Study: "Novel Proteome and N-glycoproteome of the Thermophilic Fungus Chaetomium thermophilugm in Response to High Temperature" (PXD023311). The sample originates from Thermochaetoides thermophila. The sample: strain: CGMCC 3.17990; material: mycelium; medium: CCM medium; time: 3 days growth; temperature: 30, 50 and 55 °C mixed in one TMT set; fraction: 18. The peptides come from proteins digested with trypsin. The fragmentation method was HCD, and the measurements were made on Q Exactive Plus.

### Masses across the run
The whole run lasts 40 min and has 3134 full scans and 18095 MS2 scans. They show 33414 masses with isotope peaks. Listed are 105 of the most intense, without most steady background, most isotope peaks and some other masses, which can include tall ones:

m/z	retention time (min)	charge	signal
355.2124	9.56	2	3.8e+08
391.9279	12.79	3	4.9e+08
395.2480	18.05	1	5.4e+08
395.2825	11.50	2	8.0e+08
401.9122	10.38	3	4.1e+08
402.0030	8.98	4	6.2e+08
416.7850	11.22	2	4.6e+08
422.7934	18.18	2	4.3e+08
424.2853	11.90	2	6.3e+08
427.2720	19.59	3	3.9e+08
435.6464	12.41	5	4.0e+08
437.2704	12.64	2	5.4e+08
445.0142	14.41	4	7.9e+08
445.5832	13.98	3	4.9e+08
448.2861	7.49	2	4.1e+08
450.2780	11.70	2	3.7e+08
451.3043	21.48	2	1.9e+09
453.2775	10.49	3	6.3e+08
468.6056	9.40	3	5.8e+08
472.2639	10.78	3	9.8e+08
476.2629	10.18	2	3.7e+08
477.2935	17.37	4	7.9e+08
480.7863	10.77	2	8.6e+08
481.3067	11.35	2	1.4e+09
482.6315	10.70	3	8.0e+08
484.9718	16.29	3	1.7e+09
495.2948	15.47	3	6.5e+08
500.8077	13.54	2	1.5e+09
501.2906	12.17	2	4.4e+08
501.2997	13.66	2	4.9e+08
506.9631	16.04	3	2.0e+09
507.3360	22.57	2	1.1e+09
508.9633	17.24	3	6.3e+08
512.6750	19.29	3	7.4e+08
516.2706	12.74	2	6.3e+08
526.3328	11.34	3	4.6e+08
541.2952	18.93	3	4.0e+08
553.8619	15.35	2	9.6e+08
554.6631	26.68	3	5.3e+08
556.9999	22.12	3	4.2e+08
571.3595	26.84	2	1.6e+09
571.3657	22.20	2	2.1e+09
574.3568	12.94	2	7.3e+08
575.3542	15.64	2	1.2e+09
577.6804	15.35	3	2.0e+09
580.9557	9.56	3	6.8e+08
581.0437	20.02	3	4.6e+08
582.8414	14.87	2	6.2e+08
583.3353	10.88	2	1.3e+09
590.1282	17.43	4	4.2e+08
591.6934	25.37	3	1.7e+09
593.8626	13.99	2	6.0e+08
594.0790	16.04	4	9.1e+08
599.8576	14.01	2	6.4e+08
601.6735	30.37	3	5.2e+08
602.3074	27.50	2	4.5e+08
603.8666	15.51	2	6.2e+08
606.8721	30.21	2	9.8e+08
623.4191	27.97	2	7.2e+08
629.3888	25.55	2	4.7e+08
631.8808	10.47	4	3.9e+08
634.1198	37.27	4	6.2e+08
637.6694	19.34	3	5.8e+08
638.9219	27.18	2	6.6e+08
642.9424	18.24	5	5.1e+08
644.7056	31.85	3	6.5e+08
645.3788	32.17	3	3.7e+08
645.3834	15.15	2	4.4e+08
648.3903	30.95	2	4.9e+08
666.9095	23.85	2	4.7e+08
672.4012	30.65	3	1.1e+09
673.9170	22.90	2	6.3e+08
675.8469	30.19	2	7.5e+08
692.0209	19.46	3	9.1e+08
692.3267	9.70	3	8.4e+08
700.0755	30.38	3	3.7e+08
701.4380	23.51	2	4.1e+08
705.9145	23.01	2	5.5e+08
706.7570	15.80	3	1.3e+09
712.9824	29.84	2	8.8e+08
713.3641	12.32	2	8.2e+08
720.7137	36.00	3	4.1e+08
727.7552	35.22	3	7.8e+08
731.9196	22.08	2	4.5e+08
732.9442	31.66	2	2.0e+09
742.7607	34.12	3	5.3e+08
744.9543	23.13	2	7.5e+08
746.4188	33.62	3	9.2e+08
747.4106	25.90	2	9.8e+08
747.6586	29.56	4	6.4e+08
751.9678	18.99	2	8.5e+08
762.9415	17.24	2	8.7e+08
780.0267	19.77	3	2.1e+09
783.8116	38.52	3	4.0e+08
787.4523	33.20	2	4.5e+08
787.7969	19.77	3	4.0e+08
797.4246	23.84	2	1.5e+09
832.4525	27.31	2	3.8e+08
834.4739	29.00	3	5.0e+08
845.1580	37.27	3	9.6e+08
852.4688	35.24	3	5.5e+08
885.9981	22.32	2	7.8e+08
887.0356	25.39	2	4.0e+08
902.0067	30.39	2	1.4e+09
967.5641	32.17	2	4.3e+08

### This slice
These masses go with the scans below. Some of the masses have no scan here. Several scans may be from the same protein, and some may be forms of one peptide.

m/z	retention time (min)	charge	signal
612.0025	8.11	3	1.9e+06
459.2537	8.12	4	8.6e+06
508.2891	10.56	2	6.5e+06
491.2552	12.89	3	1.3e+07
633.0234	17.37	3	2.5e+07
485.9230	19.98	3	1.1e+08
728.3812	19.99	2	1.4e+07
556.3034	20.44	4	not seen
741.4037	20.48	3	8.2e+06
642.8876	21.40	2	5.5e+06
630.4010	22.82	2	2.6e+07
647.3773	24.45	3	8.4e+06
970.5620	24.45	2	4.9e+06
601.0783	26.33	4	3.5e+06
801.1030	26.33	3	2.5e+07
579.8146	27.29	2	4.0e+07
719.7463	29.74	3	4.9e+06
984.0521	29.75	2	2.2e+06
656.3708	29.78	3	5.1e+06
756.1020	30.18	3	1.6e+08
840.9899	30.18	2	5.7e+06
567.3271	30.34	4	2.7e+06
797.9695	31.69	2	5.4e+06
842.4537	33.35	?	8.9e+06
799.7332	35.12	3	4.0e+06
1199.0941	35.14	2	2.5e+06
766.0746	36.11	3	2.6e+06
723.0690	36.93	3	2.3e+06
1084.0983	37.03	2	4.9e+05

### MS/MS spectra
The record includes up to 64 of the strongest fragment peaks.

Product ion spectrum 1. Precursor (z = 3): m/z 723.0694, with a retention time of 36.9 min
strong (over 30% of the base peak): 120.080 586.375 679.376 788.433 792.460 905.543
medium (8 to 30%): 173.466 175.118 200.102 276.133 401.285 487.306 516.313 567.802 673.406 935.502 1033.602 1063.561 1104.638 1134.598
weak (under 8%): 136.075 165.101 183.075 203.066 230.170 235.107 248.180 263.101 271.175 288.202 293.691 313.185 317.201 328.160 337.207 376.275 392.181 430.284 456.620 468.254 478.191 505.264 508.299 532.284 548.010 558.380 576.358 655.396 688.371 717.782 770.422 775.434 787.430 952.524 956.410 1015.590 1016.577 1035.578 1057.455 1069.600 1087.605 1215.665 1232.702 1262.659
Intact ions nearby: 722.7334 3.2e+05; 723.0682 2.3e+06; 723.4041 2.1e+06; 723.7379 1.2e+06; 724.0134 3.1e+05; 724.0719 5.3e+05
Ion assignments:
| m/z | ion |
|---|---|
| 120.080 | imm. F |
| 136.075 | imm. Y |
| 175.118 | y1 |
| 200.102 | internal QA |
| 203.066 | internal SN[Deamidated] |
| 230.170 | tag ion |
| 235.107 | internal N[Deamidated]F-CO |
| 263.101 | internal N[Deamidated]F |
| 271.175 | y2-NH3 |
| 276.133 | internal FQ |
| 288.202 | y2 |
| 313.185 | internal AQL |
| 317.201 | b1 |
| 328.160 | internal QAQ |
| 392.181 | internal LYD |
| 401.285 | y3 |
| 430.284 | b2 |
| 478.191 | internal SN[Deamidated]FQ |
| 487.306 | b3 |
| 505.264 | internal LLYD |
| 508.299 | y8-H2O++ |
| 516.313 | y4 |
| 558.380 | a4 |
| 586.375 | b4 |
| 655.396 | b5-H2O |
| 673.406 | b5 |
| 679.376 | y5 |
| 770.422 | b6-H2O |
| 775.434 | y6-NH3 |
| 788.433 | b6 |
| 792.460 | y6 |
| 905.543 | y7 |
| 935.502 | b7 |
| 1015.590 | y8-H2O |
| 1016.577 | y8-NH3 |
| 1033.602 | y8 |
| 1063.561 | b8 |
| 1087.605 | y9-NH3 |
| 1104.638 | y9 |
| 1134.598 | b9 |
| 1215.665 | y10-NH3 |
| 1232.702 | y10 |
| 1262.659 | b10 |
Rank 1: [TMT6plex]-SIGVSN[Deamidated]FQAQLLYDLLR
Confidence: 0.99
Protein: NAD(P)H-dependent D-xylose reductase-like protein (CTHT_0056950, G0SCE7, Chaetomium thermophilum)

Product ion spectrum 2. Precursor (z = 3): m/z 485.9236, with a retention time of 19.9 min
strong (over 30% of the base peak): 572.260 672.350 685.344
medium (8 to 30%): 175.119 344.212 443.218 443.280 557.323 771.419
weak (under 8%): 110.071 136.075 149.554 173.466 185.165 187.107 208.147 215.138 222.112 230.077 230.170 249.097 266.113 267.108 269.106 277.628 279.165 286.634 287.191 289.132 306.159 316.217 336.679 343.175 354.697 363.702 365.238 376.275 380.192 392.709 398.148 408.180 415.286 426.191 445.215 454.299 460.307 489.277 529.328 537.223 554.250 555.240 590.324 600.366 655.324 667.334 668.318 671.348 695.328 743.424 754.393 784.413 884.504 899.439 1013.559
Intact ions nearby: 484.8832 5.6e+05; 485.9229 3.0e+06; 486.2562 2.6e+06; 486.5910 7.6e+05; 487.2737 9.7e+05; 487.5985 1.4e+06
Ion assignments:
| m/z | ion |
|---|---|
| 110.071 | imm. H |
| 175.119 | y1 |
| 222.112 | y3++ |
| 230.077 | internal ND |
| 230.170 | tag ion |
| 249.097 | internal EH-H2O |
| 267.108 | internal EH |
| 269.106 | internal HM |
| 277.628 | y4-H2O++ |
| 286.634 | y4++ |
| 287.191 | b1 |
| 289.132 | y2-NH3 |
| 306.159 | y2 |
| 316.217 | a2 |
| 343.175 | y5++ |
| 344.212 | b2 |
| 380.192 | internal LEH |
| 392.709 | y6++ |
| 398.148 | internal EHM |
| 415.286 | a3 |
| 426.191 | y3-NH3 |
| 443.218 | y3 |
| 443.280 | b3 |
| 529.328 | a4 |
| 554.250 | y4-H2O |
| 557.323 | b4 |
| 572.260 | y4 |
| 655.324 | b5-NH3 |
| 667.334 | y5-H2O |
| 668.318 | y5-NH3 |
| 672.350 | b5 |
| 685.344 | y5 |
| 743.424 | a6 |
| 754.393 | b6-NH3 |
| 771.419 | b6 |
| 784.413 | y6 |
| 884.504 | b7 |
| 899.439 | y7 |
Rank 1: [TMT6plex]-GGVNDVLEHMR
Confidence: 0.99
Protein: Glucose-6-phosphate isomerase (CTHT_0035120, G0S6P5, Chaetomium thermophilum)

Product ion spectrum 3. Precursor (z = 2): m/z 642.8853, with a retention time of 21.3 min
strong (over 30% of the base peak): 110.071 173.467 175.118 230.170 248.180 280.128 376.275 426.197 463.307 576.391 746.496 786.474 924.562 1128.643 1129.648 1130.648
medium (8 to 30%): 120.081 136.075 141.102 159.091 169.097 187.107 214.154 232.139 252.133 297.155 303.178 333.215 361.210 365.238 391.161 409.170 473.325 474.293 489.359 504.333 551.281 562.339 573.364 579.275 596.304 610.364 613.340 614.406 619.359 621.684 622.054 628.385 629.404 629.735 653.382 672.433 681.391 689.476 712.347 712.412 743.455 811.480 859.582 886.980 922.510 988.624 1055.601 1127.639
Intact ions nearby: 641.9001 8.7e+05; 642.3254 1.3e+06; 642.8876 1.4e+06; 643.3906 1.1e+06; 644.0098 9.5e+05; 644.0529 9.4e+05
Ion assignments:
| m/z | ion |
|---|---|
| 175.118 | y1 |
| 230.170 | tag ion |
| 303.178 | y2 |
| 333.215 | a1 |
| 361.210 | b1 |
| 474.293 | b2 |
| 573.364 | b3 |
| 613.340 | y5 |
| 672.433 | b4 |
| 712.412 | y6 |
| 786.474 | b5 |
| 811.480 | y7 |
| 924.562 | y8 |
Rank 1: [TMT6plex]-MLVVNPVQR
Confidence: 0.99
Protein: non-specific serine/threonine protein kinase (CTHT_0051200, G0SDB6, Chaetomium thermophilum)

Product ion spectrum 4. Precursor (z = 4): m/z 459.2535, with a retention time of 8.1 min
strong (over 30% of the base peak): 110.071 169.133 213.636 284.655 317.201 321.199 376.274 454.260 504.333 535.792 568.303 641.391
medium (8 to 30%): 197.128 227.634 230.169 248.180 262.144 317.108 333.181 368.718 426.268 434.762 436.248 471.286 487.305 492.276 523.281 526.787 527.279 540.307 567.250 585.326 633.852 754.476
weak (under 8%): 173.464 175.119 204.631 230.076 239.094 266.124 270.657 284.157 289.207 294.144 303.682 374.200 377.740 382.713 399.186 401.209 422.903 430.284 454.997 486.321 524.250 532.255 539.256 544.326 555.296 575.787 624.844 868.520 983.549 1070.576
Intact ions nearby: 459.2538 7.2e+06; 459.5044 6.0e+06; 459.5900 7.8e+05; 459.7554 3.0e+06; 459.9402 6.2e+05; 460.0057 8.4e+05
Ion assignments:
| m/z | ion |
|---|---|
| 110.071 | imm. H |
| 169.133 | internal PV-CO |
| 197.128 | internal PV |
| 227.634 | b2++ |
| 230.076 | internal N[Deamidated]N |
| 230.169 | tag ion |
| 266.124 | internal HQ |
| 284.157 | internal PVS |
| 284.655 | b3++ |
| 289.207 | a1 |
| 317.108 | internal SN[Deamidated]N |
| 317.201 | b1 |
| 321.199 | y3++ |
| 333.181 | b4++ |
| 374.200 | b5-NH3++ |
| 376.274 | y1 |
| 377.740 | y4++ |
| 382.713 | b5++ |
| 399.186 | internal PVSN[Deamidated] |
| 422.903 | y9+++ |
| 426.268 | a2 |
| 434.762 | y5++ |
| 436.248 | b2-H2O |
| 454.260 | b2 |
| 454.997 | prec-NH3++++ |
| 486.321 | y2-H2O |
| 487.305 | y2-NH3 |
| 492.276 | y6++ |
| 504.333 | y2 |
| 526.787 | y7-H2O++ |
| 527.279 | y7-NH3++ |
| 532.255 | b8-NH3++ |
| 535.792 | y7++ |
| 540.307 | a3 |
| 568.303 | b3 |
| 585.326 | y8++ |
| 624.844 | y9-H2O++ |
| 633.852 | y9++ |
| 641.391 | y3 |
| 754.476 | y4 |
| 868.520 | y5 |
| 983.549 | y6 |
| 1070.576 | y7 |
Rank 1: [TMT6plex]-SHNPVSN[Deamidated]NLHQK[TMT6plex]
Confidence: 0.98
Protein: Glucose-6-phosphate isomerase (CTHT_0035120, G0S6P5, Chaetomium thermophilum)

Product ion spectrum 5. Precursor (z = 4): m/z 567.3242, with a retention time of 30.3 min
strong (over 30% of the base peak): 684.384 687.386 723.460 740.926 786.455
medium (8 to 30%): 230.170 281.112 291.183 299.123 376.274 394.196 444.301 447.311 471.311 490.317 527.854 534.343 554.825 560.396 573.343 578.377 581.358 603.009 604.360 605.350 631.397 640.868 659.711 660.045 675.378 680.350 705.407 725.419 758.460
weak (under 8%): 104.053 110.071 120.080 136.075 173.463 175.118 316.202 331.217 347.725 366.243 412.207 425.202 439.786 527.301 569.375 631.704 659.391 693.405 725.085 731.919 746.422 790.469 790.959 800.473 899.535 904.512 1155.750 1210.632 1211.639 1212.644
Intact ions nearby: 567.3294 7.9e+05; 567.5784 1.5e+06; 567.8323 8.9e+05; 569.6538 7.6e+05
Ion assignments:
| m/z | ion |
|---|---|
| 120.080 | imm. F |
| 175.118 | y1 |
| 230.170 | tag ion |
| 331.217 | b1 |
| 444.301 | b2 |
| 554.825 | y7++ |
| 573.343 | b3 |
| 605.350 | y8++ |
| 640.868 | y9++ |
| 659.391 | a4 |
| 675.378 | y10-H2O++ |
| 680.350 | y5 |
| 684.384 | y10++ |
| 687.386 | b4 |
| 731.919 | y11-H2O++ |
| 740.926 | y11++ |
| 758.460 | a5 |
| 786.455 | b5 |
| 899.535 | b6 |
Rank 1: [TMT6plex]-TLENVLSATAK[TMT6plex]PNFFR
Confidence: 0.90
Protein: Serine-type endopeptidase-like protein (CTHT_0039850, G0S8P3, Chaetomium thermophilum)

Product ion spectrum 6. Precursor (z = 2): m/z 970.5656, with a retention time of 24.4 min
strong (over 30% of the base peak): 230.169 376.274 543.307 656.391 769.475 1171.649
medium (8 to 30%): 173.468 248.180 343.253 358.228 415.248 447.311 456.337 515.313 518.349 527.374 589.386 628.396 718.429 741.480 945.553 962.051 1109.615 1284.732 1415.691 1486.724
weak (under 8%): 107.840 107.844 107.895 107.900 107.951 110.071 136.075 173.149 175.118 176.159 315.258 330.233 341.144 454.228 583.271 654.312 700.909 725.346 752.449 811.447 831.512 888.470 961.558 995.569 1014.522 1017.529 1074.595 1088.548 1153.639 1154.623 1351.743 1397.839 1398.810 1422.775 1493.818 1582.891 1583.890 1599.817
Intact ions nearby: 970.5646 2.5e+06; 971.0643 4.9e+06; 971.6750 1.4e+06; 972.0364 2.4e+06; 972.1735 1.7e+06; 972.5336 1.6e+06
Ion assignments:
| m/z | ion |
|---|---|
| 230.169 | tag ion |
| 330.233 | a1 |
| 341.144 | internal PEN |
| 358.228 | b1 |
| 376.274 | y1 |
| 415.248 | b2 |
| 447.311 | y2 |
| 454.228 | internal LPEN |
| 515.313 | a3 |
| 518.349 | y3 |
| 543.307 | b3 |
| 583.271 | internal PENLE |
| 589.386 | y4 |
| 628.396 | a4 |
| 656.391 | b4 |
| 718.429 | y5 |
| 741.480 | a5 |
| 752.449 | b5-NH3 |
| 769.475 | b5 |
| 831.512 | y6 |
| 945.553 | y7 |
| 961.558 | prec-H2O++ |
| 962.051 | prec-NH3++ |
| 995.569 | b7 |
| 1074.595 | y8 |
| 1109.615 | b8 |
| 1153.639 | y9-H2O |
| 1154.623 | y9-NH3 |
| 1171.649 | y9 |
| 1284.732 | y10 |
| 1351.743 | b10 |
| 1422.775 | b11 |
| 1493.818 | b12 |
| 1582.891 | y13 |
| 1583.890 | y13 iso1 |
Rank 1: [TMT6plex]-QGQLLPENLEAAAK[TMT6plex]
Confidence: 0.99
Protein: S-formylglutathione hydrolase (CTHT_0070110, G0SHI2, Chaetomium thermophilum)

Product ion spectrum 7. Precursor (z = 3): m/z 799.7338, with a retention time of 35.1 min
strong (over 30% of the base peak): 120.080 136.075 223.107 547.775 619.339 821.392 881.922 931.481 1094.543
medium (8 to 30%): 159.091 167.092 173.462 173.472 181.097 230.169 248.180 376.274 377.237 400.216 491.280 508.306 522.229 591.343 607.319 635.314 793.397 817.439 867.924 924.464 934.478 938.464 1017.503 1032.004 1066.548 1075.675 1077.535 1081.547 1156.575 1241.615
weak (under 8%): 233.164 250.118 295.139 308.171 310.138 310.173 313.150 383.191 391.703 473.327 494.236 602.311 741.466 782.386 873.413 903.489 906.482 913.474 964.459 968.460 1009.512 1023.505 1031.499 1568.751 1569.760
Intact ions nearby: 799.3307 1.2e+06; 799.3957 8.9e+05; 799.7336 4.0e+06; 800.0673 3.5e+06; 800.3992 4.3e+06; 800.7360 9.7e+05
Ion assignments:
| m/z | ion |
|---|---|
| 120.080 | imm. F |
| 136.075 | imm. Y |
| 159.091 | imm. W |
| 223.107 | y2 |
| 230.169 | tag ion |
| 295.139 | internal PTN-H2O |
| 308.171 | internal H[Carbamidomethyl]L |
| 313.150 | internal PTN |
| 377.237 | b1 |
| 491.280 | b2 |
| 522.229 | internal NYFP |
| 591.343 | a3 |
| 602.311 | b3-NH3 |
| 619.339 | b3 |
| 635.314 | internal PTEH[Carbamidomethyl]L |
| 817.439 | b5 |
| 821.392 | internal PTEH[Carbamidomethyl]LW |
| 873.413 | b12-NH3++ |
| 881.922 | b12++ |
| 903.489 | a6 |
| 913.474 | b6-H2O |
| 931.481 | b6 |
| 938.464 | b13++ |
| 1031.499 | b14++ |
| 1032.004 | b14++ iso1 |
| 1066.548 | a7 |
| 1094.543 | b7 |
| 1156.575 | y9 |
| 1241.615 | b8 |
| 1568.751 | b11 |
| 1569.760 | b11 iso1 |
Rank 1: [TMT6plex]-FNQPTNYFPTEH[Carbamidomethyl]LWIFG
Confidence: 0.80
Alternatives: [TMT6plex]-FNQPTNYFPTE[Carbamidomethyl]HLWIFG, probability 0.05
Localization is not certain.
Protein: NAD(P)H-dependent D-xylose reductase-like protein (CTHT_0056950, G0SCE7, Chaetomium thermophilum)

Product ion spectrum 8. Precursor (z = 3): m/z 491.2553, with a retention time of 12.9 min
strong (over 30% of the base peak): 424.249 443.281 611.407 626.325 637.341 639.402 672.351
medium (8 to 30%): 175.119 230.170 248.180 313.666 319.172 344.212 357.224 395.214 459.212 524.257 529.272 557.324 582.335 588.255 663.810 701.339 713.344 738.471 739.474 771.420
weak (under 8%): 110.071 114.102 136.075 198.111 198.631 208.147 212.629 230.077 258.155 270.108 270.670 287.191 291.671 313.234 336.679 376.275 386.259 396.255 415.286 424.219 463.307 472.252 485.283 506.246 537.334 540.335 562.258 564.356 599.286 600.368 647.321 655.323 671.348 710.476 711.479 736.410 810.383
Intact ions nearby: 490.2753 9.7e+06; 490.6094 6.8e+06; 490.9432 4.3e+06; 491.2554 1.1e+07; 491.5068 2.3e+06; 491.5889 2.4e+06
Compared with scan 2, the neutral mass is about 16.00 Da heavier. Recurring here: scan 2's b1, b2, b3, b4, b5, b6 and y1. Moved by the same mass: that scan's y3 to 459.212, y4 to 588.255, y5 to 701.339.
Ion assignments:
| m/z | ion |
|---|---|
| 110.071 | imm. H |
| 175.119 | y1 |
| 230.170 | tag ion |
| 258.155 | y2-CH4SO |
| 287.191 | b1 |
| 344.212 | b2 |
| 395.214 | y3-CH4SO |
| 415.286 | a3 |
| 443.281 | b3 |
| 459.212 | y3 |
| 524.257 | y4-CH4SO |
| 557.324 | b4 |
| 588.255 | y4 |
| 637.341 | y5-CH4SO |
| 655.323 | b5-NH3 |
| 672.351 | b5 |
| 701.339 | y5 |
| 736.410 | y6-CH4SO |
| 771.420 | b6 |
Rank 1: [TMT6plex]-GGVNDVLEHM[Oxidation]R
Confidence: 0.99
Protein: Glucose-6-phosphate isomerase (CTHT_0035120, G0S6P5, Chaetomium thermophilum)

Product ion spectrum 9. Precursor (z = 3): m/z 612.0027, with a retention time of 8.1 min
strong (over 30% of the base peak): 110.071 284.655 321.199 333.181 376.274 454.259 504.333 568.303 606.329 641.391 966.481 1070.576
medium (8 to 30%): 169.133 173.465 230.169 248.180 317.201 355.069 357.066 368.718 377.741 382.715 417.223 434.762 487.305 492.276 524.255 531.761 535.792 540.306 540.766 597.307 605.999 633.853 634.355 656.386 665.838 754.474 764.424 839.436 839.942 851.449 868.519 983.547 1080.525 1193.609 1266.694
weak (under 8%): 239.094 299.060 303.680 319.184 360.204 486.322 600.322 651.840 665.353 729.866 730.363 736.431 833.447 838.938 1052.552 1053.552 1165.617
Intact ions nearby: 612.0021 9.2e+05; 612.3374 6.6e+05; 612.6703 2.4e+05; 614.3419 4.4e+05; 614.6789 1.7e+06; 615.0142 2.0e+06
The same neutral mass as scan 4, at another charge and at about the same time. The peaks in common include that scan's y4++, y5, y5++, y6, y6++, y7, y7++ and y9++.
Ion assignments:
| m/z | ion |
|---|---|
| 110.071 | imm. H |
| 230.169 | tag ion |
| 284.655 | b3++ |
| 317.201 | b1 |
| 321.199 | y3++ |
| 333.181 | b4++ |
| 376.274 | y1 |
| 377.741 | y4++ |
| 382.715 | b5++ |
| 417.223 | b6-H2O++ |
| 434.762 | y5++ |
| 454.259 | b2 |
| 486.322 | y2-H2O |
| 487.305 | y2-NH3 |
| 492.276 | y6++ |
| 504.333 | y2 |
| 531.761 | b8-H2O++ |
| 535.792 | y7++ |
| 540.306 | a3 |
| 540.766 | b8++ |
| 568.303 | b3 |
| 597.307 | b9++ |
| 605.999 | prec-H2O+++ |
| 606.329 | prec-NH3+++ |
| 633.853 | y9++ |
| 634.355 | y9++ iso1 |
| 641.391 | y3 |
| 665.353 | b4 |
| 665.838 | b10++ |
| 729.866 | b11++ |
| 730.363 | b11++ iso1 |
| 736.431 | a5 |
| 754.474 | y4 |
| 764.424 | b5 |
| 833.447 | b6-H2O |
| 851.449 | b6 |
| 868.519 | y5 |
| 966.481 | b7 |
| 983.547 | y6 |
| 1053.552 | y7-NH3 |
| 1070.576 | y7 |
| 1080.525 | b8 |
| 1165.617 | a9 |
| 1193.609 | b9 |
| 1266.694 | y9 |
Rank 1: [TMT6plex]-SHNPVSN[Deamidated]NLHQK[TMT6plex]
Confidence: 0.99
Protein: Glucose-6-phosphate isomerase (CTHT_0035120, G0S6P5, Chaetomium thermophilum)

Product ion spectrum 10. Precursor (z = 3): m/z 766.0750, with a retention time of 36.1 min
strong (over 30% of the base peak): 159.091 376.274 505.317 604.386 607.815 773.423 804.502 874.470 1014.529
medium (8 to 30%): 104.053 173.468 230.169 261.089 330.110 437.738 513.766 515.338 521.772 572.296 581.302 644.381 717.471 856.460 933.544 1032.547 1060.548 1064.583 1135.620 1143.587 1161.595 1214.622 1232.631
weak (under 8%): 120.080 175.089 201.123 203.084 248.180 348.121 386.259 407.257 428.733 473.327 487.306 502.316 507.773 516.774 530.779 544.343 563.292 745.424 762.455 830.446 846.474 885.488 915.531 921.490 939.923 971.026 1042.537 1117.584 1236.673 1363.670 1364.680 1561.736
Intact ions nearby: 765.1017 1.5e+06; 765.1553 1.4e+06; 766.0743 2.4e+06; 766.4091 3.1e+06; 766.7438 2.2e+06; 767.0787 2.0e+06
Ion assignments:
| m/z | ion |
|---|---|
| 104.053 | imm. M |
| 159.091 | imm. W |
| 175.089 | internal AM-CO |
| 201.123 | internal SL |
| 203.084 | internal AM |
| 230.169 | tag ion |
| 261.089 | internal ME |
| 330.110 | internal MES-H2O |
| 348.121 | internal MES |
| 376.274 | y1 |
| 487.306 | y2-H2O |
| 505.317 | y2 |
| 515.338 | b3 |
| 604.386 | y3 |
| 644.381 | b4 |
| 717.471 | y4 |
| 745.424 | a5 |
| 773.423 | b5 |
| 804.502 | y5 |
| 846.474 | a6 |
| 856.460 | b6-H2O |
| 874.470 | b6 |
| 915.531 | y6-H2O |
| 933.544 | y6 |
| 1032.547 | a7 |
| 1042.537 | b7-H2O |
| 1060.548 | b7 |
| 1064.583 | y7 |
| 1135.620 | y8 |
| 1143.587 | b8-H2O |
| 1161.595 | b8 |
| 1214.622 | b9-H2O |
| 1232.631 | b9 |
| 1236.673 | y9 |
| 1363.670 | b10 |
| 1364.680 | b10 iso1 |
| 1561.736 | b12-H2O |
Rank 1: [TMT6plex]-ATIQ[Deamidated]ETWTAMESLVEK[TMT6plex]
Confidence: 0.99
Protein: NAD(P)H-dependent D-xylose reductase-like protein (CTHT_0056950, G0SCE7, Chaetomium thermophilum)

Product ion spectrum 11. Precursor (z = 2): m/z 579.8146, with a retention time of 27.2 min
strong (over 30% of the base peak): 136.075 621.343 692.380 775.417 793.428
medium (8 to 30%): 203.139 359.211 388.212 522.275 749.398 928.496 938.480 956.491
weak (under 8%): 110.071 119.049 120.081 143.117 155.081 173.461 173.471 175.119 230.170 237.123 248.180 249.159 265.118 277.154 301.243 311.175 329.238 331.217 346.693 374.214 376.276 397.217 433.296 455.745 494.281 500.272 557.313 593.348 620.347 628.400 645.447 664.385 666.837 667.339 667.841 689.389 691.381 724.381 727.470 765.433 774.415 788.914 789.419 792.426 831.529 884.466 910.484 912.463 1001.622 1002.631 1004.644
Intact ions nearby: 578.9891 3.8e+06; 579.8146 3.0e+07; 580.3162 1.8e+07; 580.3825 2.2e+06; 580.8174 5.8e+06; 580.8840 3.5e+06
Ion assignments:
| m/z | ion |
|---|---|
| 136.075 | imm. Y |
| 203.139 | y2 |
| 230.170 | tag ion |
| 237.123 | internal TY-CO |
| 249.159 | internal YL-CO |
| 265.118 | internal TY |
| 277.154 | internal YL |
| 331.217 | a1 |
| 359.211 | b1 |
| 494.281 | a2 |
| 522.275 | b2 |
| 593.348 | a3 |
| 621.343 | b3 |
| 664.385 | a4 |
| 692.380 | b4 |
| 765.433 | a5 |
| 775.417 | b5-H2O |
| 793.428 | b5 |
| 928.496 | a6 |
| 938.480 | b6-H2O |
| 956.491 | b6 |
Rank 1: [TMT6plex]-EYVATYLA
Confidence: 0.85
Protein: Acireductone dioxygenase (ADI1, G0S532, Chaetomium thermophilum)

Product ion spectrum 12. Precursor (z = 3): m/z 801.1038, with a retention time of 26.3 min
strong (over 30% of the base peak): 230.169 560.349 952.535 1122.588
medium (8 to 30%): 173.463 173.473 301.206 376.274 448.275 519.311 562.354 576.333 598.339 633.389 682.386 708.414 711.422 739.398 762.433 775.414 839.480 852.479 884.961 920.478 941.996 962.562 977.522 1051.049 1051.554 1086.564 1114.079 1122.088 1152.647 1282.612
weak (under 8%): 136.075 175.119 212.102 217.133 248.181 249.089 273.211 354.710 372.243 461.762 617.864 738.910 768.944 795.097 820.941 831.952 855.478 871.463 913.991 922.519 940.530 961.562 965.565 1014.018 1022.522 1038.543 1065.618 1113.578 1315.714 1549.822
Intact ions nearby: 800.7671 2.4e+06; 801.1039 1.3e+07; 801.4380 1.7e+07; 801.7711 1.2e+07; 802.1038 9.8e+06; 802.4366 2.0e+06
Ion assignments:
| m/z | ion |
|---|---|
| 136.075 | imm. Y |
| 230.169 | tag ion |
| 273.211 | a1 |
| 301.206 | b1 |
| 376.274 | y1 |
| 448.275 | b2 |
| 519.311 | b3 |
| 560.349 | y5++ |
| 562.354 | y2 |
| 576.333 | b4 |
| 617.864 | y6++ |
| 633.389 | y3 |
| 682.386 | y7++ |
| 739.398 | b5 |
| 762.433 | y4 |
| 775.414 | y9++ |
| 795.097 | prec-H2O+++ |
| 831.952 | y10++ |
| 852.479 | b6 |
| 884.961 | b12++ |
| 920.478 | b13++ |
| 941.996 | y12++ |
| 977.522 | y13++ |
| 1038.543 | b8 |
| 1051.049 | y14++ |
| 1051.554 | y14++ iso1 |
| 1282.612 | b10 |
| 1549.822 | y9 |
Rank 1: [TMT6plex]-AFAGYLGEEDK[TMT6plex]EAWK[TMT6plex]
Confidence: 0.99
Protein: S-formylglutathione hydrolase (CTHT_0070110, G0SHI2, Chaetomium thermophilum)
Looks chimeric with: [TMT6plex]-AAPEIQTM[Oxidation]YSIPFPVSHIR, 3+, precursor 801.43. Ions: y1 175.119, b2 372.243, b4 598.339, y6 708.414, b5 711.422, b6 839.480, y7 855.478, b7 940.530, y8 952.535, y9 1065.618, y10 1152.647, y11 1315.714

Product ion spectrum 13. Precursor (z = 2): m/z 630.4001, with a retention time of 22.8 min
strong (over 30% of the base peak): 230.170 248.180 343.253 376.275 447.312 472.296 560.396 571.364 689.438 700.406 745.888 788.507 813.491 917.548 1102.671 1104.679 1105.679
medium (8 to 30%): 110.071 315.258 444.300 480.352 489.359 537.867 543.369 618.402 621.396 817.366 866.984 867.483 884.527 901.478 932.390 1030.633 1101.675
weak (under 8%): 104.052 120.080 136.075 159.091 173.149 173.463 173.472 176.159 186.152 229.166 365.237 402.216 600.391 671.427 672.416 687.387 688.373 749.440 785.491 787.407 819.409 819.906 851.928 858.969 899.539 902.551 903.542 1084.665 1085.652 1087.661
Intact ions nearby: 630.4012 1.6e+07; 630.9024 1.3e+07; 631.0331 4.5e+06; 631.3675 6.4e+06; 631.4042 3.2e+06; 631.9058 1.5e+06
Ion assignments:
| m/z | ion |
|---|---|
| 230.170 | tag ion |
| 315.258 | a1 |
| 343.253 | b1 |
| 376.275 | y1 |
| 444.300 | a2 |
| 447.312 | y2 |
| 472.296 | b2 |
| 543.369 | a3 |
| 560.396 | y3 |
| 571.364 | b3 |
| 621.396 | prec-H2O++ |
| 671.427 | y4-H2O |
| 672.416 | y4-NH3 |
| 689.438 | y4 |
| 700.406 | b4 |
| 785.491 | a5 |
| 788.507 | y5 |
| 813.491 | b5 |
| 884.527 | b6 |
| 899.539 | y6-H2O |
| 917.548 | y6 |
Rank 1: [TMT6plex]-LEVEIAK[TMT6plex]
Confidence: 0.90
Alternatives: [TMT6plex]-IEVEIAK[TMT6plex], probability 0.10
I/L variants: identical fragment masses.
Protein: Cobalamin-independent methionine synthase MetE C-terminal/archaeal domain-containing protein (CTHT_0019270, G0S313, Chaetomium thermophilum)

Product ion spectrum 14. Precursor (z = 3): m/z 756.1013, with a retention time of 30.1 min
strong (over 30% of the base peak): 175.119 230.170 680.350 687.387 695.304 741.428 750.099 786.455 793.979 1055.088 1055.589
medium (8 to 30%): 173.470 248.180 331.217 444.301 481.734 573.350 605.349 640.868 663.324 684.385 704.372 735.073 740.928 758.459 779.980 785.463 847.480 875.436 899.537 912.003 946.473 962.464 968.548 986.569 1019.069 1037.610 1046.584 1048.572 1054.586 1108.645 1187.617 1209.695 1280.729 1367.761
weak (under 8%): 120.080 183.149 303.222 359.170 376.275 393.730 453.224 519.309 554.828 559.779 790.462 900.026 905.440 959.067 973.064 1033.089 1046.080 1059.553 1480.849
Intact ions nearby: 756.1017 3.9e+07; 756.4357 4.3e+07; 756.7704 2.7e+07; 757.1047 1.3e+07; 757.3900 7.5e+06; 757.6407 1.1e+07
The same neutral mass as scan 5, in a different charge state and at about the same time. The peaks in common include scan 5's b6, y1, y5, y7++, y8++, y9++, y10++ and y11++.
Ion assignments:
| m/z | ion |
|---|---|
| 120.080 | imm. F |
| 175.119 | y1 |
| 230.170 | tag ion |
| 303.222 | a1 |
| 331.217 | b1 |
| 359.170 | internal PNF |
| 444.301 | b2 |
| 519.309 | y6++ |
| 554.828 | y7++ |
| 605.349 | y8++ |
| 640.868 | y9++ |
| 663.324 | y5-NH3 |
| 680.350 | y5 |
| 684.385 | y10++ |
| 687.387 | b4 |
| 740.928 | y11++ |
| 750.099 | prec-H2O+++ |
| 758.459 | a5 |
| 785.463 | b11-NH3++ |
| 786.455 | b5 |
| 790.462 | y12++ |
| 793.979 | b11++ |
| 847.480 | y13++ |
| 899.537 | b6 |
| 912.003 | y14++ |
| 968.548 | y15++ |
| 973.064 | b14++ |
| 986.569 | b7 |
| 1037.610 | y6 |
| 1046.584 | b15++ |
| 1108.645 | y7 |
| 1209.695 | y8 |
| 1280.729 | y9 |
| 1367.761 | y10 |
| 1480.849 | y11 |
Rank 1: [TMT6plex]-TLENVLSATAK[TMT6plex]PNFFR
Confidence: 0.99
Protein: Serine-type endopeptidase-like protein (CTHT_0039850, G0S8P3, Chaetomium thermophilum)

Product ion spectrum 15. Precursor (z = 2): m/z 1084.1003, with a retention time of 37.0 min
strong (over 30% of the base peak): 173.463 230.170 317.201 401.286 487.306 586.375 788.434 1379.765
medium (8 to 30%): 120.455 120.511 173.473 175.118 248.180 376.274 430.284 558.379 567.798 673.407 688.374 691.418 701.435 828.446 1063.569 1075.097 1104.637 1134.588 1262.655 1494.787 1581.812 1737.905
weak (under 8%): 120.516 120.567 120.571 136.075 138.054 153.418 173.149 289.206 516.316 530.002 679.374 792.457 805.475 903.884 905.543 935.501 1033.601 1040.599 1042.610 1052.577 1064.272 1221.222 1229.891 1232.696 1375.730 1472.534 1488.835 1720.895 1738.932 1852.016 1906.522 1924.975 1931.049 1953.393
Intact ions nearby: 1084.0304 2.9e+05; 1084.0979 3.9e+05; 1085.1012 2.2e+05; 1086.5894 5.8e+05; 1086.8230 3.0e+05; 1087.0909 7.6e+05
Same neutral mass as scan 1, at another charge and at about the same time. The peaks in common include scan 1's y3, y4, y5, y6, y7, y8, y9 and y10.
Ion assignments:
| m/z | ion |
|---|---|
| 136.075 | imm. Y |
| 175.118 | y1 |
| 230.170 | tag ion |
| 289.206 | a1 |
| 317.201 | b1 |
| 401.286 | y3 |
| 430.284 | b2 |
| 487.306 | b3 |
| 516.316 | y4 |
| 558.379 | a4 |
| 586.375 | b4 |
| 673.407 | b5 |
| 679.374 | y5 |
| 788.434 | b6 |
| 792.457 | y6 |
| 905.543 | y7 |
| 935.501 | b7 |
| 1033.601 | y8 |
| 1063.569 | b8 |
| 1075.097 | prec-H2O++ |
| 1104.637 | y9 |
| 1134.588 | b9 |
| 1232.696 | y10 |
| 1262.655 | b10 |
| 1375.730 | b11 |
| 1379.765 | y11 |
| 1488.835 | b12 |
| 1494.787 | y12 |
| 1581.812 | y13 |
| 1720.895 | y15-NH3 |
| 1737.905 | y15 |
Rank 1: [TMT6plex]-SIGVSN[Deamidated]FQAQLLYDLLR
Confidence: 0.99
Protein: NAD(P)H-dependent D-xylose reductase-like protein (CTHT_0056950, G0SCE7, Chaetomium thermophilum)

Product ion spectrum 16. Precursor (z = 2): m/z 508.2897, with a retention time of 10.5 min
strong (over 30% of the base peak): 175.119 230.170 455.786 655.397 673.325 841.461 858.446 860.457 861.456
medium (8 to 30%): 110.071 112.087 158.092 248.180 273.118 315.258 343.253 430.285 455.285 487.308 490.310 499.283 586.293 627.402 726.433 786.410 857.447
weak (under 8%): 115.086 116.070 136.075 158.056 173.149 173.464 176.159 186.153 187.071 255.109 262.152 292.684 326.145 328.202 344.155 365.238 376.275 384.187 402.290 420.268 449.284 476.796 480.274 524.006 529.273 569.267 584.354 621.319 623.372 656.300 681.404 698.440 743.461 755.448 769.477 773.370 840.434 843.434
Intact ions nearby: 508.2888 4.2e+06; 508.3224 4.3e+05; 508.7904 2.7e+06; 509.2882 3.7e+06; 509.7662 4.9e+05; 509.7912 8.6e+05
Ion assignments:
| m/z | ion |
|---|---|
| 112.087 | imm. R-NH3 |
| 158.092 | y1-NH3 |
| 175.119 | y1 |
| 187.071 | internal AD |
| 230.170 | tag ion |
| 273.118 | y2-NH3 |
| 315.258 | a1 |
| 343.253 | b1 |
| 344.155 | y3-NH3 |
| 402.290 | a2 |
| 430.285 | b2 |
| 487.308 | b3 |
| 499.283 | prec-H2O++ |
| 529.273 | y5 |
| 569.267 | y6-NH3 |
| 584.354 | b4 |
| 586.293 | y6 |
| 627.402 | a5 |
| 655.397 | b5 |
| 656.300 | y7-NH3 |
| 673.325 | y7 |
| 698.440 | a6 |
| 726.433 | b6 |
| 841.461 | b7 |
Rank 1: [TMT6plex]-LSGPAADR
Confidence: 0.99
Protein: U3 small nucleolar RNA-associated protein 15 C-terminal domain-containing protein (CTHT_0063870, G0SEI5, Chaetomium thermophilum)

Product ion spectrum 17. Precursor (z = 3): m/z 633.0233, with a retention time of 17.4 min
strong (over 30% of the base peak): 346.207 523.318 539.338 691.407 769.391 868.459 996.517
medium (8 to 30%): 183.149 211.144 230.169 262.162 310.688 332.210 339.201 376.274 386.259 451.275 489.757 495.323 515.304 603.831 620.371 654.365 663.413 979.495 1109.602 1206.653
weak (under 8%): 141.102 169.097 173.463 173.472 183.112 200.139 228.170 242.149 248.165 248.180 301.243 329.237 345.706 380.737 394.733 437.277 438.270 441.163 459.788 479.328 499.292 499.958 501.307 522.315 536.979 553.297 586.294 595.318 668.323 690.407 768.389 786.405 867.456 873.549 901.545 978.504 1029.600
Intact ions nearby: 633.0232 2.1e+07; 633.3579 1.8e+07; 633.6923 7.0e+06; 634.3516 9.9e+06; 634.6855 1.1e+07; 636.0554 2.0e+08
Ion assignments:
| m/z | ion |
|---|---|
| 141.102 | internal PA-CO |
| 169.097 | internal PA |
| 183.149 | internal PI-CO |
| 211.144 | internal PI |
| 230.169 | tag ion |
| 242.149 | internal IQ |
| 262.162 | b3++ |
| 301.243 | a1 |
| 310.688 | b4++ |
| 329.237 | b1 |
| 339.201 | internal PIQ |
| 346.207 | b5++ |
| 376.274 | y1 |
| 386.259 | b2 |
| 394.733 | b6++ |
| 438.270 | internal PIQV |
| 451.275 | b7++ |
| 489.757 | y6-H2O++ |
| 495.323 | a3 |
| 515.304 | b8++ |
| 522.315 | y2-NH3 |
| 523.318 | b3 |
| 539.338 | y2 |
| 553.297 | internal PIQVD |
| 595.318 | y8-NH3++ |
| 603.831 | y8++ |
| 620.371 | b4 |
| 654.365 | y3 |
| 663.413 | a5 |
| 668.323 | internal PIQVDD |
| 691.407 | b5 |
| 769.391 | y4 |
| 868.459 | y5 |
| 873.549 | a7 |
| 901.545 | b7 |
| 978.504 | y6-H2O |
| 979.495 | y6-NH3 |
| 996.517 | y6 |
| 1029.600 | b8 |
| 1109.602 | y7 |
| 1206.653 | y8 |
Rank 1: [TMT6plex]-VGHPAPIQVDDYK[TMT6plex]
Confidence: 0.99
Protein: Cobalamin-independent methionine synthase MetE C-terminal/archaeal domain-containing protein (CTHT_0019270, G0S313, Chaetomium thermophilum)

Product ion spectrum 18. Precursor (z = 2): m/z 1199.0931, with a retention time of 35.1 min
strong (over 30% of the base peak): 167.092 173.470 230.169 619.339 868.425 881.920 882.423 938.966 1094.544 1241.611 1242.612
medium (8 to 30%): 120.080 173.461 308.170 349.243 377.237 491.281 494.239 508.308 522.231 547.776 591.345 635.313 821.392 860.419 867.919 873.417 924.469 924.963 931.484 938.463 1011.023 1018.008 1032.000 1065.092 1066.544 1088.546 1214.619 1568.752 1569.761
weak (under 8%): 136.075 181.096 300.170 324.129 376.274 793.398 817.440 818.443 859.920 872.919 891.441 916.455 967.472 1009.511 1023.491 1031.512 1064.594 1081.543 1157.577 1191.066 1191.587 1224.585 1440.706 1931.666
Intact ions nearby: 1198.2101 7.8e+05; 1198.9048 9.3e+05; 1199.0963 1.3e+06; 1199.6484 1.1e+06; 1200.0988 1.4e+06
Ion assignments:
| m/z | ion |
|---|---|
| 120.080 | imm. F |
| 136.075 | imm. Y |
| 230.169 | tag ion |
| 349.243 | a1 |
| 377.237 | b1 |
| 491.281 | b2 |
| 522.231 | internal NYFP |
| 591.345 | a3 |
| 619.339 | b3 |
| 635.313 | internal PTEH[Carbamidomethyl]L |
| 817.440 | b5 |
| 818.443 | b5 iso1 |
| 821.392 | internal PTEH[Carbamidomethyl]LW |
| 872.919 | b12-H2O++ |
| 873.417 | b12-H2O++ iso1 |
| 881.920 | b12++ |
| 931.484 | b6 |
| 938.463 | b13++ |
| 1031.512 | b14++ |
| 1066.544 | a7 |
| 1094.544 | b7 |
| 1224.585 | b8-NH3 |
| 1241.611 | b8 |
| 1242.612 | b8 iso1 |
| 1568.752 | b11 |
Rank 1: [TMT6plex]-FNQPTNYFPTEH[Carbamidomethyl]LWIFG
Confidence: 0.75
Protein: NAD(P)H-dependent D-xylose reductase-like protein (CTHT_0056950, G0SCE7, Chaetomium thermophilum), if the peptide is right

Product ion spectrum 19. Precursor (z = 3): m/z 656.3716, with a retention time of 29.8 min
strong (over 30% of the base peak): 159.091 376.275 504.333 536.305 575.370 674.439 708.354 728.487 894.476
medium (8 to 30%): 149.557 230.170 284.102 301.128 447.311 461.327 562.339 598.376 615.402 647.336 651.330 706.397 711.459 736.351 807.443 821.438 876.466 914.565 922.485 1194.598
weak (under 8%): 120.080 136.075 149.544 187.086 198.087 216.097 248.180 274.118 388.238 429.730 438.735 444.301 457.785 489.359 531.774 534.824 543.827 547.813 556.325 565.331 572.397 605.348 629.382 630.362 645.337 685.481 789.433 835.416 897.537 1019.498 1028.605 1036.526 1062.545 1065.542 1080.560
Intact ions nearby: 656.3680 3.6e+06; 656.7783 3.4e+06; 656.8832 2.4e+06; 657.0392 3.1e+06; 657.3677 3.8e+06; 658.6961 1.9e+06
Ion assignments:
| m/z | ion |
|---|---|
| 120.080 | imm. F |
| 159.091 | imm. W |
| 230.170 | tag ion |
| 274.118 | internal SW |
| 301.128 | internal WN |
| 376.275 | y1 |
| 447.311 | y2 |
| 504.333 | y3 |
| 575.370 | y4 |
| 605.348 | b3 |
| 674.439 | y5 |
| 706.397 | b4 |
| 789.433 | b5-H2O |
| 807.443 | b5 |
| 876.466 | b6-H2O |
| 894.476 | b6 |
| 1062.545 | b7-H2O |
| 1080.560 | b7 |
| 1194.598 | b8 |
Rank 1: [TMT6plex]-VFETTSWNVVAGAK[TMT6plex]
Confidence: 0.99
Protein: U3 small nucleolar RNA-associated protein 15 C-terminal domain-containing protein (CTHT_0063870, G0SEI5, Chaetomium thermophilum)

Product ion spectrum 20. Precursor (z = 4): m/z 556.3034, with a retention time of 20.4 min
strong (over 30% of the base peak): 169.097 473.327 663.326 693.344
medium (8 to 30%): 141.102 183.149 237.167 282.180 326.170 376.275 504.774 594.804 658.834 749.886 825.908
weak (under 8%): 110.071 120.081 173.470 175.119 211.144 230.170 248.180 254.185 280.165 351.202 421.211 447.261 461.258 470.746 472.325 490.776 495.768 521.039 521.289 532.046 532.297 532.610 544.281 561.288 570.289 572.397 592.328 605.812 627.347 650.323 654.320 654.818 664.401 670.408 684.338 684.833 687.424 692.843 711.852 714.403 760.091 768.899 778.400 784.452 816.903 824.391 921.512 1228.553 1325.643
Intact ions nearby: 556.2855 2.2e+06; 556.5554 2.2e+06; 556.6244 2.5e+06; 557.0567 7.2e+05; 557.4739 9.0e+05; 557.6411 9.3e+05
Ion assignments:
| m/z | ion |
|---|---|
| 110.071 | imm. H |
| 183.149 | internal PL-CO |
| 211.144 | internal PL |
| 230.170 | tag ion |
| 237.167 | y2++ |
| 326.170 | internal DPL |
| 376.275 | y1 |
| 461.258 | b6++ |
| 470.746 | y15++++ |
| 473.327 | y2 |
| 495.768 | b7-H2O++ |
| 504.774 | b7++ |
| 561.288 | b8-H2O++ |
| 570.289 | b8++ |
| 572.397 | y3 |
| 605.812 | b9++ |
| 654.320 | b10-H2O++ |
| 654.818 | b10-NH3++ |
| 663.326 | b10++ |
| 670.408 | b4 |
| 687.424 | y4 |
| 711.852 | b11++ |
| 784.452 | b5 |
| 816.903 | b13-H2O++ |
| 825.908 | b13++ |
| 921.512 | b6 |
| 1325.643 | b10 |
Rank 1: [TMT6plex]-LQAQNHSMADPLDVPK[TMT6plex]
Confidence: 0.99
Protein: Putative mitochondrial succinate-fumarate transporter protein (CTHT_0021790, G0S3M5, Chaetomium thermophilum)

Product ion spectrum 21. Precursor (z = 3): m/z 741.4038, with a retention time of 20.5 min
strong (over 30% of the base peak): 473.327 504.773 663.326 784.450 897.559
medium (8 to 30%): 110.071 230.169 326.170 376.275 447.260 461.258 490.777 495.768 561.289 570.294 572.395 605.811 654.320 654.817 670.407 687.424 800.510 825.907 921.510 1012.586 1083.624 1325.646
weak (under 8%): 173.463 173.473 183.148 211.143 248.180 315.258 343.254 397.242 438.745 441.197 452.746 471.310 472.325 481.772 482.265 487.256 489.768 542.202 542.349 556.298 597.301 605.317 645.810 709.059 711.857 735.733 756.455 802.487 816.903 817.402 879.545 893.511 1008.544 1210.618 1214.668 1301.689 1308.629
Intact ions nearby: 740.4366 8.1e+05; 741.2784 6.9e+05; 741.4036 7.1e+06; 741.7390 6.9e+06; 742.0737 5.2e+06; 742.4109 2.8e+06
Same neutral mass as scan 20, at another charge and at about the same time. Shared peaks include scan 20's b10, b10++, b11++, b13++, y1, y2, y3 and y4.
Ion assignments:
| m/z | ion |
|---|---|
| 110.071 | imm. H |
| 183.148 | internal PL-CO |
| 211.143 | internal PL |
| 230.169 | tag ion |
| 315.258 | a1 |
| 326.170 | internal DPL |
| 343.254 | b1 |
| 376.275 | y1 |
| 441.197 | internal DPLD |
| 452.746 | b6-NH3++ |
| 461.258 | b6++ |
| 471.310 | b2 |
| 473.327 | y2 |
| 495.768 | b7-H2O++ |
| 504.773 | b7++ |
| 542.349 | b3 |
| 561.289 | b8-H2O++ |
| 570.294 | b8++ |
| 572.395 | y3 |
| 597.301 | b9-NH3++ |
| 605.811 | b9++ |
| 654.320 | b10-H2O++ |
| 654.817 | b10-NH3++ |
| 663.326 | b10++ |
| 670.407 | b4 |
| 687.424 | y4 |
| 711.857 | b11++ |
| 735.733 | prec-NH3+++ |
| 756.455 | a5 |
| 784.450 | b5 |
| 800.510 | y5 |
| 816.903 | b13-H2O++ |
| 817.402 | b13-H2O++ iso1 |
| 825.907 | b13++ |
| 879.545 | y6-H2O |
| 893.511 | a6 |
| 897.559 | y6 |
| 921.510 | b6 |
| 1008.544 | b7 |
| 1012.586 | y7 |
| 1083.624 | y8 |
| 1210.618 | b9 |
| 1214.668 | y9 |
| 1301.689 | y10 |
| 1308.629 | b10-NH3 |
| 1325.646 | b10 |
Rank 1: [TMT6plex]-LQAQNHSMADPLDVPK[TMT6plex]
Confidence: 0.99
Protein: Putative mitochondrial succinate-fumarate transporter protein (CTHT_0021790, G0S3M5, Chaetomium thermophilum)

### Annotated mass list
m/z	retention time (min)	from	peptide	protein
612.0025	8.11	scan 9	[TMT6plex]-SHNPVSN[Deamidated]NLHQK[TMT6plex]	Glucose-6-phosphate isomerase (G0S6P5)
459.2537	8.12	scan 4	[TMT6plex]-SHNPVSN[Deamidated]NLHQK[TMT6plex]	Glucose-6-phosphate isomerase (G0S6P5)
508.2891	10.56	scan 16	[TMT6plex]-LSGPAADR	U3 small nucleolar RNA-associated protein 15 C-terminal domain-containing protein (G0SEI5)
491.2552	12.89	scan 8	[TMT6plex]-GGVNDVLEHM[Oxidation]R	Glucose-6-phosphate isomerase (G0S6P5)
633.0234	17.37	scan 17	[TMT6plex]-VGHPAPIQVDDYK[TMT6plex]	Cobalamin-independent methionine synthase MetE C-terminal/archaeal domain-containing protein (G0S313)
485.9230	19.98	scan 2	[TMT6plex]-GGVNDVLEHMR	Glucose-6-phosphate isomerase (G0S6P5)
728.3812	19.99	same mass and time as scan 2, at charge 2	[TMT6plex]-GGVNDVLEHMR	Glucose-6-phosphate isomerase (G0S6P5)
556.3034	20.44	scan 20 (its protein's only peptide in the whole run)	[TMT6plex]-LQAQNHSMADPLDVPK[TMT6plex]	Putative mitochondrial succinate-fumarate transporter protein (G0S3M5) (rests on one peptide)
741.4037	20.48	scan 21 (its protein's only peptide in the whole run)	[TMT6plex]-LQAQNHSMADPLDVPK[TMT6plex]	Putative mitochondrial succinate-fumarate transporter protein (G0S3M5) (rests on one peptide)
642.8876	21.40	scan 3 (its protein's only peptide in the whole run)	[TMT6plex]-MLVVNPVQR	non-specific serine/threonine protein kinase (G0SDB6) (rests on one peptide)
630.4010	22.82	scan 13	[TMT6plex]-LEVEIAK[TMT6plex]	Cobalamin-independent methionine synthase MetE C-terminal/archaeal domain-containing protein (G0S313)
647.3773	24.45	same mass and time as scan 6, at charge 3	[TMT6plex]-QGQLLPENLEAAAK[TMT6plex]	S-formylglutathione hydrolase (G0SHI2)
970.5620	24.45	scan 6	[TMT6plex]-QGQLLPENLEAAAK[TMT6plex]	S-formylglutathione hydrolase (G0SHI2)
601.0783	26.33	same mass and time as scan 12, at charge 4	[TMT6plex]-AFAGYLGEEDK[TMT6plex]EAWK[TMT6plex]	S-formylglutathione hydrolase (G0SHI2)
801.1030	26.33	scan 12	[TMT6plex]-AFAGYLGEEDK[TMT6plex]EAWK[TMT6plex]	S-formylglutathione hydrolase (G0SHI2)
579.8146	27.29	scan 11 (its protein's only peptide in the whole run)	[TMT6plex]-EYVATYLA	ADI1 (rests on one peptide)
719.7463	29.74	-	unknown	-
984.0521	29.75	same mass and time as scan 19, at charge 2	[TMT6plex]-VFETTSWNVVAGAK[TMT6plex]	U3 small nucleolar RNA-associated protein 15 C-terminal domain-containing protein (G0SEI5)
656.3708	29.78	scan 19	[TMT6plex]-VFETTSWNVVAGAK[TMT6plex]	U3 small nucleolar RNA-associated protein 15 C-terminal domain-containing protein (G0SEI5)
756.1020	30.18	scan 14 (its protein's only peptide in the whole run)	[TMT6plex]-TLENVLSATAK[TMT6plex]PNFFR	Serine-type endopeptidase-like protein (G0S8P3) (rests on one peptide)
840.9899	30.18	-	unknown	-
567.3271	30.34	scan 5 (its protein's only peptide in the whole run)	[TMT6plex]-TLENVLSATAK[TMT6plex]PNFFR	Serine-type endopeptidase-like protein (G0S8P3) (rests on one peptide)
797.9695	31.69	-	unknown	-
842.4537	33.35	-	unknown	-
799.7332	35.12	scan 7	[TMT6plex]-FNQPTNYFPTEH[Carbamidomethyl]LWIFG (site uncertain)	NAD(P)H-dependent D-xylose reductase-like protein (G0SCE7)
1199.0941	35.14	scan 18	[TMT6plex]-FNQPTNYFPTEH[Carbamidomethyl]LWIFG (uncertain)	NAD(P)H-dependent D-xylose reductase-like protein (G0SCE7), if the peptide is right
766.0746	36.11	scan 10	[TMT6plex]-ATIQ[Deamidated]ETWTAMESLVEK[TMT6plex]	NAD(P)H-dependent D-xylose reductase-like protein (G0SCE7)
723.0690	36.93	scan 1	[TMT6plex]-SIGVSN[Deamidated]FQAQLLYDLLR	NAD(P)H-dependent D-xylose reductase-like protein (G0SCE7)
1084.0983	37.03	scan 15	[TMT6plex]-SIGVSN[Deamidated]FQAQLLYDLLR	NAD(P)H-dependent D-xylose reductase-like protein (G0SCE7)

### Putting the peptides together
- Scans 1, 7, 10 and 15: 3 peptides of NAD(P)H-dependent D-xylose reductase-like protein (CTHT_0056950, G0SCE7, Chaetomium thermophilum). These scans cover residues 145-160, 165-181 and 309-325 of its 325 residues. Scan 18 may belong here too.
- Scans 2, 4, 8 and 9: 2 peptides of Glucose-6-phosphate isomerase (CTHT_0035120, G0S6P5, Chaetomium thermophilum). These scans cover residues 131-141 and 423-434 of its 562 residues.
- Scans 6 and 12: 2 peptides of S-formylglutathione hydrolase (CTHT_0070110, G0SHI2, Chaetomium thermophilum). These scans cover residues 196-210 and 244-257 of its 297 residues.
- Scans 13 and 17: 2 peptides of Cobalamin-independent methionine synthase MetE C-terminal/archaeal domain-containing protein (CTHT_0019270, G0S313, Chaetomium thermophilum). These scans cover residues 111-123 and 369-375 of its 384 residues.
- Scans 16 and 19: 2 peptides of U3 small nucleolar RNA-associated protein 15 C-terminal domain-containing protein (CTHT_0063870, G0SEI5, Chaetomium thermophilum). These scans cover residues 299-312 and 349-356 of its 557 residues.